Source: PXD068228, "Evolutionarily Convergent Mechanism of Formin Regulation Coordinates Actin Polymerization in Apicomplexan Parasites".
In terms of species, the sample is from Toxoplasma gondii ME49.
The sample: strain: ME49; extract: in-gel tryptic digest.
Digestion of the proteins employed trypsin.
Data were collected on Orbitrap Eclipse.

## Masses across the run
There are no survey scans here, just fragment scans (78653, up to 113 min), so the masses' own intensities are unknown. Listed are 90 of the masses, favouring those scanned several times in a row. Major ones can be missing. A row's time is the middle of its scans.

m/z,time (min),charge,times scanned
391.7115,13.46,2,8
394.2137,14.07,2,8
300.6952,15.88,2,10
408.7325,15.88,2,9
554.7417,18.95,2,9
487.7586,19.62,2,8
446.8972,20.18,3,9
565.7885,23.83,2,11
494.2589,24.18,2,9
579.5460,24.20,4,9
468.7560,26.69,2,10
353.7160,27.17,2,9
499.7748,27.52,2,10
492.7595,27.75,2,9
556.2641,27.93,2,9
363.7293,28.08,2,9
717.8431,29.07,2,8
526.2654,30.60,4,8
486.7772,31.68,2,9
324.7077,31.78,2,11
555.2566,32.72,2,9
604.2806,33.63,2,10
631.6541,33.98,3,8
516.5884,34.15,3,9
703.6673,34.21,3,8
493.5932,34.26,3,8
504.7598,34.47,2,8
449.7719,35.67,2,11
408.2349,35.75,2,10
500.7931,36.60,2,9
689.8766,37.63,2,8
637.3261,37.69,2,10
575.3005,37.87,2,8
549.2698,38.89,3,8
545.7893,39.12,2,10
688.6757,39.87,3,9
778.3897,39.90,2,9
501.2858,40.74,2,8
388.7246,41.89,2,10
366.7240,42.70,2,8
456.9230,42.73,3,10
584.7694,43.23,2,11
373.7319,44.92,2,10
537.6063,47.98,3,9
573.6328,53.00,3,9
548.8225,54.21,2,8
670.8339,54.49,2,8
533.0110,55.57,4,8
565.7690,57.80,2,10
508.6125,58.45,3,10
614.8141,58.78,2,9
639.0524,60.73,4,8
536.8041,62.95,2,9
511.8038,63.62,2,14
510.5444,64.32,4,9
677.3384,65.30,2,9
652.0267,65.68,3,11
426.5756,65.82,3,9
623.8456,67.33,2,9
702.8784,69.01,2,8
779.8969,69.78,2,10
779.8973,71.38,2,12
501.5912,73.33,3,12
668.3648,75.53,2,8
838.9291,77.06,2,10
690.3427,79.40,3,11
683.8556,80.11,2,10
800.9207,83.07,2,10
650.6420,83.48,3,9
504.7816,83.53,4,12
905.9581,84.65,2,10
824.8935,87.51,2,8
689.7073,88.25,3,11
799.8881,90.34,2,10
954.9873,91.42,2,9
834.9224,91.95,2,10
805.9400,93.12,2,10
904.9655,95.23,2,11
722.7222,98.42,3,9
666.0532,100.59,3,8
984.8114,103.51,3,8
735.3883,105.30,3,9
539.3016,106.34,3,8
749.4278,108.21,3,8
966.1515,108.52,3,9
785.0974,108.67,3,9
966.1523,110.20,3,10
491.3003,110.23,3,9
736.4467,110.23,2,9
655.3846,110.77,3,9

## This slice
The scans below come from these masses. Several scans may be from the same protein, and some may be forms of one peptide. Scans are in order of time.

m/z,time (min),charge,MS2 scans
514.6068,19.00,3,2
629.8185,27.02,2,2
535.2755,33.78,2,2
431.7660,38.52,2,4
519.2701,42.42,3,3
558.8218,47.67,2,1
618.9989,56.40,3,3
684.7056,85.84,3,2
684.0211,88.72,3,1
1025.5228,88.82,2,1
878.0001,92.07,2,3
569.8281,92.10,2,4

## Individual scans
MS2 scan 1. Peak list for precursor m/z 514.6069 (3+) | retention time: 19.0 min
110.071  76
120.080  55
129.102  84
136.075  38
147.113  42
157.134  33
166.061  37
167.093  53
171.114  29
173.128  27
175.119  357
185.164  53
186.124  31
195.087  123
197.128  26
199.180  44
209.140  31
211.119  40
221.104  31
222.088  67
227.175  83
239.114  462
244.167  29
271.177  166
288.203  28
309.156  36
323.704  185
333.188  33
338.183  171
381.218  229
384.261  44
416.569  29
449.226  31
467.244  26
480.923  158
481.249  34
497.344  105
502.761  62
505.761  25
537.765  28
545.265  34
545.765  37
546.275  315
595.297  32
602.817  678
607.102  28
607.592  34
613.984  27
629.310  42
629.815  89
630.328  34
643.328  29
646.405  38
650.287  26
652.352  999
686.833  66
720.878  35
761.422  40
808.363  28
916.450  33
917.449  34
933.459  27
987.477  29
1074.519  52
Ion assignments: 175.119: y1; 646.405: y5; 323.704: y5^2+; 761.422: y6; 381.218: y6^2+; 467.244: y8^2+; 502.761: y9^2+; 546.275: y10^2+; 602.817: y11^2+; 652.352: y12^2+; 720.878: y13^2+; 480.923: y13^3+; 239.114: b2; 338.183: b3; 916.450: y8-17; 987.477: y9-17; 1074.519: y10-17; 537.765: y10-17^2+; 221.104: b2-18; 211.119: a2; 110.071: imm H; 917.449: y8-17 iso1
Proposed peptide: THVLSAGDDTTIRR (prob. 99%)
Protein: WD domain, G-beta repeat-containing protein (TGME49_239590, A0A125YMP2)

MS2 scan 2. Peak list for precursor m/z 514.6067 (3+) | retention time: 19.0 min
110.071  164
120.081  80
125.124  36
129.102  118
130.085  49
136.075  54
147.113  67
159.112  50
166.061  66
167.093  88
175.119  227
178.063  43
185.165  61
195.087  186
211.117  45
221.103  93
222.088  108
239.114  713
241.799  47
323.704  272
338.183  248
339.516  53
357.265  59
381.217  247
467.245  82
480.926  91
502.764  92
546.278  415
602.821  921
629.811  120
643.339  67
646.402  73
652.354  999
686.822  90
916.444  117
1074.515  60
The same precursor as scan 1 and at about the same time. Shared peaks include scan 1's y5^2+, y6^2+, y8^2+, y9^2+, y10^2+, y11^2+, y12^2+ and y13^3+.
Ion assignments: 175.119: y1; 646.402: y5; 323.704: y5^2+; 381.217: y6^2+; 467.245: y8^2+; 502.764: y9^2+; 546.278: y10^2+; 602.821: y11^2+; 652.354: y12^2+; 480.926: y13^3+; 239.114: b2; 338.183: b3; 916.444: y8-17; 1074.515: y10-17; 643.339: y12-18^2+; 221.103: b2-18; 211.117: a2; 110.071: imm H
Proposed peptide: THVLSAGDDTTIRR (prob. 99%)
Protein: WD domain, G-beta repeat-containing protein (TGME49_239590, A0A125YMP2)

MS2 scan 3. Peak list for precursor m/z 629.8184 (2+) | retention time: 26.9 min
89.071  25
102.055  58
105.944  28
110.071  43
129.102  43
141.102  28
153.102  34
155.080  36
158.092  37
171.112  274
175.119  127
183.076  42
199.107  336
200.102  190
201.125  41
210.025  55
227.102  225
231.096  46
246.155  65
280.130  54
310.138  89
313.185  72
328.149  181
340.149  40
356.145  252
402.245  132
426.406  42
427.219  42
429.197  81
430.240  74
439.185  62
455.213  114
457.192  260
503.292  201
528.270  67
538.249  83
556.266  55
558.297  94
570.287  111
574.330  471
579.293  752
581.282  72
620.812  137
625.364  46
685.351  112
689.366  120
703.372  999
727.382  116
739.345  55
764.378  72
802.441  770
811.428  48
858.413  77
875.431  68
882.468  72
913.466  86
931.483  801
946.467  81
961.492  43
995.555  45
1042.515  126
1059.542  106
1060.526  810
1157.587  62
Ion assignments: 175.119: y1; 246.155: y2; 402.245: y4; 503.292: y5; 574.330: y6; 703.372: y7; 802.441: y8; 931.483: y9; 1060.526: y10; 1157.587: y11; 579.293: y11^2+; 199.107: b2; 328.149: b3; 457.192: b4; 556.266: b5; 158.092: y1-17; 913.466: y9-18; 1042.515: y10-18; 570.287: y11-18^2+; 310.138: b3-18; 439.185: b4-18; 538.249: b5-18; 171.112: a2; 429.197: a4; 528.270: a5; 620.812: parent-18^2+; 227.102: internal-PE; 356.145: internal-PEE; 455.213: internal-PEEV; 102.055: imm E
Proposed peptide: TPEEVEATGVAR (prob. 99%)
Protein: WD domain, G-beta repeat-containing protein (TGME49_239590, A0A125YMP2)

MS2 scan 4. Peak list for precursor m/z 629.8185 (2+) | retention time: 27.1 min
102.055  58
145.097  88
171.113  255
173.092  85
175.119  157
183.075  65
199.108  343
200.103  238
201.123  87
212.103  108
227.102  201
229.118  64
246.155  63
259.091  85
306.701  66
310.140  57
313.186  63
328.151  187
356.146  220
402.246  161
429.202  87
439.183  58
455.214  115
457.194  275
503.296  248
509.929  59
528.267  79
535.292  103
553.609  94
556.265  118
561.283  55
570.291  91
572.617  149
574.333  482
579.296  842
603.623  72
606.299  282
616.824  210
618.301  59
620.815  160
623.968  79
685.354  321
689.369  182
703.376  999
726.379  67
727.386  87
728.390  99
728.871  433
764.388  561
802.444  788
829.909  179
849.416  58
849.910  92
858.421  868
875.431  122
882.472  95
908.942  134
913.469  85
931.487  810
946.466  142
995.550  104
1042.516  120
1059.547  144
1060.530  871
Same precursor as scan 3 and at about the same time. Shared peaks include that scan's y4, y5, y6, y7, y8, y9, y10 and y11^2+.
Ion assignments: 175.119: y1; 246.155: y2; 402.246: y4; 503.296: y5; 574.333: y6; 703.376: y7; 802.444: y8; 931.487: y9; 1060.530: y10; 579.296: y11^2+; 199.108: b2; 328.151: b3; 457.194: b4; 556.265: b5; 913.469: y9-18; 1042.516: y10-18; 570.291: y11-18^2+; 310.140: b3-18; 439.183: b4-18; 171.113: a2; 429.202: a4; 528.267: a5; 620.815: parent-18^2+; 145.097: internal-AT-28; 173.092: internal-AT; 201.123: internal-EV-28; 227.102: internal-PE; 229.118: internal-EV; 259.091: internal-EE; 356.146: internal-PEE; 455.214: internal-PEEV; 102.055: imm E
Proposed peptide: TPEEVEATGVAR (prob. 99%)
Protein: WD domain, G-beta repeat-containing protein (TGME49_239590, A0A125YMP2)

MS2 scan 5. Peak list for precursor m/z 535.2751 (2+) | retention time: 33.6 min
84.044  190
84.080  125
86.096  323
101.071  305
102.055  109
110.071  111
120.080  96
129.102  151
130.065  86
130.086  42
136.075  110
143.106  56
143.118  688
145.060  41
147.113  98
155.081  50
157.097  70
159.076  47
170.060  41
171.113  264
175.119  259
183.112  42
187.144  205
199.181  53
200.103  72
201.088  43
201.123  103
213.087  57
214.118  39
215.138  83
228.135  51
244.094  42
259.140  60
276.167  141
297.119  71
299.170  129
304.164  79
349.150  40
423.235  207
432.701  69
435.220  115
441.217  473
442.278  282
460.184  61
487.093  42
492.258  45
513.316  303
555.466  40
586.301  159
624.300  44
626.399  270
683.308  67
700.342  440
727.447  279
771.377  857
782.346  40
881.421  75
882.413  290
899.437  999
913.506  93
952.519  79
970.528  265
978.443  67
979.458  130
Ion assignments: 175.119: y1; 276.167: y2; 423.235: y3; 586.301: y4; 700.342: y5; 771.377: y6; 899.437: y7; 171.113: b2; 299.170: b3; 259.140: y2-17; 683.308: y5-17; 881.421: y7-18; 882.413: y7-17; 441.217: y7-18^2+; 143.118: a2; 200.103: internal-QA; 228.135: internal-VQ; 349.150: internal-ANY; 84.044: imm Q-17; 101.071: imm Q; 120.080: imm F; 136.075: imm Y
Proposed peptide: AVQANYFTR (prob. 99%)
Protein: WD domain, G-beta repeat-containing protein (TGME49_239590, A0A125YMP2)

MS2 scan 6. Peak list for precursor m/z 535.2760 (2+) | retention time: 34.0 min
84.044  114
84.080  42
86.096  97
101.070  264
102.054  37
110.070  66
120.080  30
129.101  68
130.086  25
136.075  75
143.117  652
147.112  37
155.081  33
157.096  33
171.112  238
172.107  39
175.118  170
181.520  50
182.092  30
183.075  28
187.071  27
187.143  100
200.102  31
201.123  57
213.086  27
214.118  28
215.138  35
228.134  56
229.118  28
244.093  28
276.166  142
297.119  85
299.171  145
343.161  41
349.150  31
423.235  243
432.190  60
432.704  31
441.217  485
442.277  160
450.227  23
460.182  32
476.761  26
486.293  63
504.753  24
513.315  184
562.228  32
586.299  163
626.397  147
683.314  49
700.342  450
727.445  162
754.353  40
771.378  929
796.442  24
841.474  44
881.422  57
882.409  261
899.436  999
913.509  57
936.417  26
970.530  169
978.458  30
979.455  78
Same precursor as scan 5 and at about the same time. Recurring here: that scan's b3, y1, y2, y3, y4, y5, y6 and y7.
Ion assignments: 175.118: y1; 276.166: y2; 423.235: y3; 586.299: y4; 700.342: y5; 771.378: y6; 899.436: y7; 450.227: y7^2+; 171.112: b2; 299.171: b3; 683.314: y5-17; 754.353: y6-17; 881.422: y7-18; 882.409: y7-17; 441.217: y7-18^2+; 143.117: a2; 172.107: internal-QA-28; 200.102: internal-QA; 228.134: internal-VQ; 349.150: internal-ANY; 84.044: imm Q-17; 101.070: imm Q; 120.080: imm F; 136.075: imm Y
Proposed peptide: AVQANYFTR (prob. 99%)
Protein: WD domain, G-beta repeat-containing protein (TGME49_239590, A0A125YMP2)

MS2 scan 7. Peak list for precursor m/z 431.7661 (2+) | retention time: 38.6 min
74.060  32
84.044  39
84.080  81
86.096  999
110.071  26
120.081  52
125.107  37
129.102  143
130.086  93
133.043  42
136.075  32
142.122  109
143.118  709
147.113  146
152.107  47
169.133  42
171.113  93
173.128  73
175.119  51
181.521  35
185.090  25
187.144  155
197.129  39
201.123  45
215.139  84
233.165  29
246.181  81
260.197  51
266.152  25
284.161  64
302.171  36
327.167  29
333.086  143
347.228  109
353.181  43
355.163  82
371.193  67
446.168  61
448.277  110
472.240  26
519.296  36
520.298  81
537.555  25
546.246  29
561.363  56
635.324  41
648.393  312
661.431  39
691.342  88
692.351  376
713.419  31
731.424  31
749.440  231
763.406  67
Ion assignments: 147.113: y1; 260.197: y2; 347.228: y3; 448.277: y4; 561.363: y5; 648.393: y6; 749.440: y7; 215.139: b2; 302.171: b3; 129.102: y1-18; 130.086: y1-17; 731.424: y7-18; 197.129: b2-18; 284.161: b3-18; 187.144: a2; 173.128: internal-SL-28; 201.123: internal-SL; 74.060: imm T; 84.080: imm K-17; 86.096: imm L/I
Proposed peptide: LTSLTSLK (prob. 99%)
Protein: WD domain, G-beta repeat-containing protein (TGME49_239590, A0A125YMP2)

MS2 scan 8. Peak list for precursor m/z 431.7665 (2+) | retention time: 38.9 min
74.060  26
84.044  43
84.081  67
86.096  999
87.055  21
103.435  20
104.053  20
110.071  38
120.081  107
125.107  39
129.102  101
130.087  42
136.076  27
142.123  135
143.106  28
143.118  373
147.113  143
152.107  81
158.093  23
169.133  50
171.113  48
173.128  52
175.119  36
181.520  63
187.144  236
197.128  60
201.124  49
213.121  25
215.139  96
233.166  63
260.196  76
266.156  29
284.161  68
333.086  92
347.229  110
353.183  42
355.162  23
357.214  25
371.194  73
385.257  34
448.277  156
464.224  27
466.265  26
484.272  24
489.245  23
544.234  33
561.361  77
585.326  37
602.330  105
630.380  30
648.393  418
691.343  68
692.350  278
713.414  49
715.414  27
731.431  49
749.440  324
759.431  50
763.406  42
Same precursor as scan 7 and at about the same time. Shared peaks include that scan's b2, y1, y2, y3, y4, y5, y6 and y7.
Ion assignments: 147.113: y1; 260.196: y2; 347.229: y3; 448.277: y4; 561.361: y5; 648.393: y6; 749.440: y7; 215.139: b2; 129.102: y1-18; 130.087: y1-17; 630.380: y6-18; 731.431: y7-18; 197.128: b2-18; 284.161: b3-18; 585.326: b6-18; 187.144: a2; 173.128: internal-SL-28; 201.124: internal-SL; 74.060: imm T; 84.081: imm K-17; 86.096: imm L/I
Proposed peptide: LTSLTSLK (prob. 99%)
Protein: WD domain, G-beta repeat-containing protein (TGME49_239590, A0A125YMP2)

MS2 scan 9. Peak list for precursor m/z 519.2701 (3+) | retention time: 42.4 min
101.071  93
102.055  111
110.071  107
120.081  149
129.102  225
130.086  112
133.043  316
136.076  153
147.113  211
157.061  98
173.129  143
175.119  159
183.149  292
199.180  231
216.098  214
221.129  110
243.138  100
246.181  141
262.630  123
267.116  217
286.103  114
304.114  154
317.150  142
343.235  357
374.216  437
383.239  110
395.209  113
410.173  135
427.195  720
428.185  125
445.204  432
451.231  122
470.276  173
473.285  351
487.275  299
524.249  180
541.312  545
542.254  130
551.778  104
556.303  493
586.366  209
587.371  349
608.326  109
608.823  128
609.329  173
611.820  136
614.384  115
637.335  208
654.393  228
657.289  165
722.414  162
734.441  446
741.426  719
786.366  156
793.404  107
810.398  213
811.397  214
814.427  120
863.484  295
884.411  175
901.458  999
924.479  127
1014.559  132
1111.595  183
Ion assignments: 147.113: y1; 246.181: y2; 383.239: y3; 470.276: y4; 541.312: y5; 654.393: y6; 741.426: y7; 901.458: y8; 451.231: y8^2+; 1111.595: y10; 556.303: y10^2+; 317.150: b3; 445.204: b4; 542.254: b5; 129.102: y1-18; 130.086: y1-17; 611.820: y11-17^2+; 427.195: b4-18; 428.185: b4-17; 524.249: b5-18; 637.335: b6-18; 101.071: a1; 216.098: internal-SQ; 110.071: imm H; 133.043: imm C(cam)
Proposed peptide: QTSQPLC[+57.0215]SLASHVK (prob. 99%)
Protein: WD domain, G-beta repeat-containing protein (TGME49_239590, A0A125YMP2)
Looks chimeric with: SSEFLVGAAR/2 at m/z 518.77, with 175.119: y1; 304.114: b3; 374.216: y4; 473.285: y5; 586.366: y6

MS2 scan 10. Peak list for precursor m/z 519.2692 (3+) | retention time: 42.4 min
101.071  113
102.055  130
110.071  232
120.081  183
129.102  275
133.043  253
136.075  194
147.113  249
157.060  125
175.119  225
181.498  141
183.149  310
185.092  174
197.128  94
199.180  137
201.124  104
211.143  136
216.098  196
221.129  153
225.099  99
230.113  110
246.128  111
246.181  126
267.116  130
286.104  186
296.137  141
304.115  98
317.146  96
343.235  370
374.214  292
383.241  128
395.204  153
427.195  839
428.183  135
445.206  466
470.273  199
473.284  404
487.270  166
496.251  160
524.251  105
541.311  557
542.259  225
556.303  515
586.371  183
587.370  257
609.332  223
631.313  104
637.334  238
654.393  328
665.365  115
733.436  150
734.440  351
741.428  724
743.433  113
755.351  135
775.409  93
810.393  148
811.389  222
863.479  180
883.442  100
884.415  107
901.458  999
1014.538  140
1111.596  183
Same precursor as scan 9 and at about the same time. The peaks in common include scan 9's y3, y4, y5, y6, y7, y8, y10 and y10^2+.
Ion assignments: 147.113: y1; 246.181: y2; 383.241: y3; 470.273: y4; 541.311: y5; 654.393: y6; 741.428: y7; 901.458: y8; 1014.538: y9; 1111.596: y10; 556.303: y10^2+; 230.113: b2; 317.146: b3; 445.206: b4; 542.259: b5; 129.102: y1-18; 883.442: y8-18; 427.195: b4-18; 428.183: b4-17; 524.251: b5-18; 637.334: b6-18; 101.071: a1; 183.149: internal-PL-28; 201.124: internal-SL; 211.143: internal-PL; 216.098: internal-SQ; 225.099: internal-SH; 296.137: internal-ASH; 395.204: internal-ASHV; 110.071: imm H; 133.043: imm C(cam)
Proposed peptide: QTSQPLC[+57.0215]SLASHVK (prob. 99%)
Protein: WD domain, G-beta repeat-containing protein (TGME49_239590, A0A125YMP2)
Looks chimeric with: SSEFLVGAAR/2 at m/z 518.77, with 175.119: y1; 304.115: b3; 374.214: y4; 473.284: y5; 586.371: y6; 733.436: y7

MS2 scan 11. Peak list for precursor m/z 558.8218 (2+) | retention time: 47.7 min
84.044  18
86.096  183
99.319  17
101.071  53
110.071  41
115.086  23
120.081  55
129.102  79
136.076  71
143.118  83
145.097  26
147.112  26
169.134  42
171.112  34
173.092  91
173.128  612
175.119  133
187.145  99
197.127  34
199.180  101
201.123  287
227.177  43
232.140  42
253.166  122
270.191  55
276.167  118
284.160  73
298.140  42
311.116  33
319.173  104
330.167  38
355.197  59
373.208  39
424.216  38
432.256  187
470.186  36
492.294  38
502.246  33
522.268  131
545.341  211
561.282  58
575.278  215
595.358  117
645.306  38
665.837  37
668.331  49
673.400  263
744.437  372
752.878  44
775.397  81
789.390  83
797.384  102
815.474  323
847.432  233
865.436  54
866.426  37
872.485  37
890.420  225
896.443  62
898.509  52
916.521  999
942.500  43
Ion assignments: 175.119: y1; 232.140: y2; 319.173: y3; 432.256: y4; 545.341: y5; 673.400: y6; 744.437: y7; 815.474: y8; 916.521: y9; 201.123: b2; 373.208: b4; 898.509: y9-18; 284.160: b3-18; 355.197: b4-18; 173.128: a2; 145.097: internal-TA-28; 173.092: internal-TA; 199.180: internal-II-28; 227.177: internal-II; 84.044: imm Q-17; 86.096: imm L/I; 101.071: imm Q
Proposed peptide: TVTAAQIISGR (prob. 99%)
Protein: WD domain, G-beta repeat-containing protein (TGME49_239590, A0A125YMP2)
Looks chimeric with: LRPLDFAER/2 at m/z 558.81, with 270.191: b2; 522.268: y4; 595.358: b5; 847.432: y7; 942.500: b8

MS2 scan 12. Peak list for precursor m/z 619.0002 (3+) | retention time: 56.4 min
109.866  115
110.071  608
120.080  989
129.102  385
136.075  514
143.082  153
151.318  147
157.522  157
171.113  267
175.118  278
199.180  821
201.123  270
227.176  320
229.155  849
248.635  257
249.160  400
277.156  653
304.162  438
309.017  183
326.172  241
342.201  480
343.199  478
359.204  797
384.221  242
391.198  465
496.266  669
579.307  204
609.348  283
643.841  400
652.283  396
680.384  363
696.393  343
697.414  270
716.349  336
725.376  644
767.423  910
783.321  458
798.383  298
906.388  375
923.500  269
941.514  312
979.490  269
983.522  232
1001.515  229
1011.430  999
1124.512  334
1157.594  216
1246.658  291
Ion assignments: 175.118: y1; 359.204: y3; 496.266: y4; 248.635: y4^2+; 609.348: y5; 680.384: y6; 767.423: y7; 1001.515: y9; 696.393: b6; 384.221: b7^2+; 941.514: b9; 1246.658: b12; 983.522: y9-18; 923.500: b9-18; 1157.594: b11-18; 579.307: b11-18^2+; 110.071: imm H; 120.080: imm F
Proposed peptide: RLPLSEASSFSALHPSR (prob. 99%)
Protein: WD domain, G-beta repeat-containing protein (TGME49_239590, A0A125YMP2)

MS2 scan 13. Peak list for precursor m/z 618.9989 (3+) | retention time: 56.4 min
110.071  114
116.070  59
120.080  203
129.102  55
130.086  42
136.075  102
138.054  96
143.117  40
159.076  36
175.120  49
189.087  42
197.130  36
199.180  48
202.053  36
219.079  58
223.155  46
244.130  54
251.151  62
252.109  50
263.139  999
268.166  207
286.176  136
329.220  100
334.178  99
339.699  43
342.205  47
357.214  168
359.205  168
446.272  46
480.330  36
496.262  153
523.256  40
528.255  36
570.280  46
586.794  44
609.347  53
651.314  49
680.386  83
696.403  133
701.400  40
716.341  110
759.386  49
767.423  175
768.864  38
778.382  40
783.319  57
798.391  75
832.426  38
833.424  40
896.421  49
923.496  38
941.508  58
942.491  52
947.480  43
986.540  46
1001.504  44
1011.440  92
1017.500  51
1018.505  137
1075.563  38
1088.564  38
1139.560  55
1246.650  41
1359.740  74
Same precursor as scan 12 and at about the same time. Shared peaks include scan 12's b12, y1, y3, y4, y5, y6, y7 and y9.
Ion assignments: 175.120: y1; 359.205: y3; 496.262: y4; 609.347: y5; 680.386: y6; 767.423: y7; 1001.504: y9; 480.330: b4; 696.403: b6; 941.508: b9; 1088.564: b10; 1246.650: b12; 1359.740: b13; 339.699: b6-18^2+; 923.496: b9-18; 832.426: b16-17^2+; 110.071: imm H; 120.080: imm F
Proposed peptide: RLPLSEASSFSALHPSR (prob. 99%)
Protein: WD domain, G-beta repeat-containing protein (TGME49_239590, A0A125YMP2)
Looks chimeric with: STYIHNPPFFQTM[+15.9949]QK/3 at m/z 618.97, with 189.087: b2; 523.256: y4; 651.314: y5; 716.341: b6; 1139.560: y9

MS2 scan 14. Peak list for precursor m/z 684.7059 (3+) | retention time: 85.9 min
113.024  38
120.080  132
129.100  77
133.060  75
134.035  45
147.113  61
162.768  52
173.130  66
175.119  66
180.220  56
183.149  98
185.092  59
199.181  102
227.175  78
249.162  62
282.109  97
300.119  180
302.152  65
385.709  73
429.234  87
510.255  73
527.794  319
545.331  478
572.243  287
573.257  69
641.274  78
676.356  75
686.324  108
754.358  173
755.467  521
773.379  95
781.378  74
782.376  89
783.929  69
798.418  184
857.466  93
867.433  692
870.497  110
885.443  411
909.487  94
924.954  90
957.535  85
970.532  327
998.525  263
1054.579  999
Ion assignments: 147.113: y1; 545.331: y5; 755.467: y7; 870.497: y8; 957.535: y9; 1054.579: y10; 527.794: y10^2+; 572.243: b6; 798.418: b8; 885.443: b9; 998.525: b10; 781.378: b8-17; 867.433: b9-18; 970.532: a10; 185.092: internal-PS; 199.181: internal-LL-28; 227.175: internal-LL; 282.109: internal-PSD-18; 300.119: internal-PSD; 429.234: internal-DLLS; 510.255: internal-PSDPL
Proposed peptide: GRGEGDLLSLPSDPLPLSTK (prob. 90%)
Protein: WD domain, G-beta repeat-containing protein (TGME49_239590, A0A125YMP2)

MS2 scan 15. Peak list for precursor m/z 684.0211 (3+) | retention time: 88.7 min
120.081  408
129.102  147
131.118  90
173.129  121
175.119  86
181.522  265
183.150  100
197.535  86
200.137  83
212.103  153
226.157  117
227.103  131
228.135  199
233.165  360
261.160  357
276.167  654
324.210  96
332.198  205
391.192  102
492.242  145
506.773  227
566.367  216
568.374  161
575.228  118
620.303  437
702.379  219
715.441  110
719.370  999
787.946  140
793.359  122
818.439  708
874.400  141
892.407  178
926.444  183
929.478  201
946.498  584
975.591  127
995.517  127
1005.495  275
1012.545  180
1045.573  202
Ion assignments: 175.119: y1; 276.167: y2; 391.192: y3; 492.242: y4; 620.303: y5; 719.370: y6; 818.439: y7; 946.498: y8; 1045.573: y9; 261.160: b2; 332.198: b3; 892.407: b9; 1005.495: b10; 929.478: y8-17; 874.400: b9-18; 233.165: a2; 228.135: internal-VQ; 120.081: imm F
Proposed peptide: LFAVSDDSGLVQVVQTDTR (prob. 99%)
Protein: WD domain, G-beta repeat-containing protein (TGME49_239590, A0A125YMP2)

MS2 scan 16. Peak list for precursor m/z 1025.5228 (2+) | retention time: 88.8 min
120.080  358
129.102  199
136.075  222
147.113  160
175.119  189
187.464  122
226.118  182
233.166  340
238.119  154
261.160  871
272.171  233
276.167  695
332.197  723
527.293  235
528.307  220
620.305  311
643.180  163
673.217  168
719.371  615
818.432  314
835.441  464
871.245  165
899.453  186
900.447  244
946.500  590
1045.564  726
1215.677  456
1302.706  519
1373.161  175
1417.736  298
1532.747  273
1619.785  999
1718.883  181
Same neutral mass as scan 15, in a different charge state and at about the same time. The peaks in common include scan 15's b3, y1, y2, y5, y6, y7, y8 and y9.
Ion assignments: 175.119: y1; 276.167: y2; 620.305: y5; 719.371: y6; 818.432: y7; 946.500: y8; 1045.564: y9; 1215.677: y11; 1302.706: y12; 1417.736: y13; 1532.747: y14; 1619.785: y15; 1718.883: y16; 261.160: b2; 332.197: b3; 233.166: a2; 120.080: imm F
Proposed peptide: LFAVSDDSGLVQVVQTDTR (prob. 99%)
Protein: WD domain, G-beta repeat-containing protein (TGME49_239590, A0A125YMP2)

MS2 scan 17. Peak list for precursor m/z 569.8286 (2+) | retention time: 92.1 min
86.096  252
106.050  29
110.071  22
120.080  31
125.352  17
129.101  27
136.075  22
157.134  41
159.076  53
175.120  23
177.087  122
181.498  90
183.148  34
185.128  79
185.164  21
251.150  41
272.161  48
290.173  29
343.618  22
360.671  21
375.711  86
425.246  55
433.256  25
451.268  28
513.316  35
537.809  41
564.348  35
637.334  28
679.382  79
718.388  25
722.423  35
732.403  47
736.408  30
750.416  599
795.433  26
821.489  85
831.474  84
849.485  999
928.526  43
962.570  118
Ion assignments: 106.050: y1; 177.087: y2; 290.173: y3; 251.150: b2; 451.268: b4; 564.348: b5; 679.382: b6; 750.416: b7; 375.711: b7^2+; 849.485: b8; 425.246: b8^2+; 962.570: b9; 159.076: y2-18; 272.161: y3-18; 433.256: b4-18; 732.403: b7-18; 831.474: b8-18; 722.423: a7; 821.489: a8; 157.134: internal-LA-28; 185.128: internal-LA; 86.096: imm L/I; 110.071: imm H
Proposed peptide: LHSLLDAVLAS (prob. 99%)
Protein: WD domain, G-beta repeat-containing protein (TGME49_239590, A0A125YMP2)

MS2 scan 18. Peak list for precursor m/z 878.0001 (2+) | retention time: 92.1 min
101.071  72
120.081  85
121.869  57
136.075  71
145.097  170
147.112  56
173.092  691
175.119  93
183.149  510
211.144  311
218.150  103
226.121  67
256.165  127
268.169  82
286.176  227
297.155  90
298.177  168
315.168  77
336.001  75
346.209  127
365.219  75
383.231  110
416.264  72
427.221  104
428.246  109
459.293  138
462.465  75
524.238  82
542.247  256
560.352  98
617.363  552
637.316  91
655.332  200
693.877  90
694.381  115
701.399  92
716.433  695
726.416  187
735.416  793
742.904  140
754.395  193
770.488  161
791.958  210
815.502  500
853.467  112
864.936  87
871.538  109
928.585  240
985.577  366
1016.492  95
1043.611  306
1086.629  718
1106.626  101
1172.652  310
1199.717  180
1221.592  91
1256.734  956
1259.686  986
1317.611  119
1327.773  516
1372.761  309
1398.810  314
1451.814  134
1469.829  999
Ion assignments: 147.112: y1; 218.150: y2; 346.209: y3; 459.293: y4; 617.363: y6; 716.433: y7; 815.502: y8; 928.585: y9; 1043.611: y10; 1172.652: y11; 1259.686: y12; 1372.761: y13; 1469.829: y14; 735.416: y14^2+; 791.958: y15^2+; 173.092: b2; 286.176: b3; 383.231: b4; 1451.814: y14-18; 726.416: y14-18^2+; 268.169: b3-18; 365.219: b4-18; 694.381: b7-18; 145.097: a2; 183.149: internal-LP-28; 211.144: internal-LP; 256.165: internal-VVG; 298.177: internal-PLS; 427.221: internal-PLSE; 542.247: internal-PLSED; 655.332: internal-PLSEDL; 101.071: imm Q
Proposed peptide: TALPLSEDLVVGTLQAK (prob. 99%)
Protein: WD domain, G-beta repeat-containing protein (TGME49_239590, A0A125YMP2)
Looks chimeric with: TALAAAGLTNTGALIAGLR/2 at m/z 878.01, with 175.119: y1; 416.264: y4; 770.488: y8; 871.538: y9; 985.577: y10; 1086.629: y11; 1199.717: y12; 1256.734: y13; 1327.773: y14; 1398.810: y15

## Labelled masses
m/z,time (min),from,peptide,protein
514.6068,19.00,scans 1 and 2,THVLSAGDDTTIRR,"WD domain, G-beta repeat-containing protein (A0A125YMP2)"
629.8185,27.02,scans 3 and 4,TPEEVEATGVAR,"WD domain, G-beta repeat-containing protein (A0A125YMP2)"
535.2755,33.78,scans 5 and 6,AVQANYFTR,"WD domain, G-beta repeat-containing protein (A0A125YMP2)"
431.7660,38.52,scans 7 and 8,LTSLTSLK,"WD domain, G-beta repeat-containing protein (A0A125YMP2)"
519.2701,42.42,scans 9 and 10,QTSQPLC[+57.0215]SLASHVK,"WD domain, G-beta repeat-containing protein (A0A125YMP2)"
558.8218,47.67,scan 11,TVTAAQIISGR,"WD domain, G-beta repeat-containing protein (A0A125YMP2)"
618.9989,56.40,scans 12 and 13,RLPLSEASSFSALHPSR,"WD domain, G-beta repeat-containing protein (A0A125YMP2)"
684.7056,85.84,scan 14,GRGEGDLLSLPSDPLPLSTK,"WD domain, G-beta repeat-containing protein (A0A125YMP2)"
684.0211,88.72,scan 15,LFAVSDDSGLVQVVQTDTR,"WD domain, G-beta repeat-containing protein (A0A125YMP2)"
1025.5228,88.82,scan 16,LFAVSDDSGLVQVVQTDTR,"WD domain, G-beta repeat-containing protein (A0A125YMP2)"
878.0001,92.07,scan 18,TALPLSEDLVVGTLQAK,"WD domain, G-beta repeat-containing protein (A0A125YMP2)"
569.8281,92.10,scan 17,LHSLLDAVLAS,"WD domain, G-beta repeat-containing protein (A0A125YMP2)"

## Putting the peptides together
- Scans 1, 2, 3, 4, 5, 6, 7, 8, 9, 10, 11, 12, 13, 14, 15, 16, 17 and 18: 11 peptides of WD domain, G-beta repeat-containing protein (TGME49_239590, A0A125YMP2). These scans cover residues 16-32, 118-129, 171-189, 212-225, 336-360, 429-436, 489-508, 522-530, 533-549 and 673-683 of its 683 residues.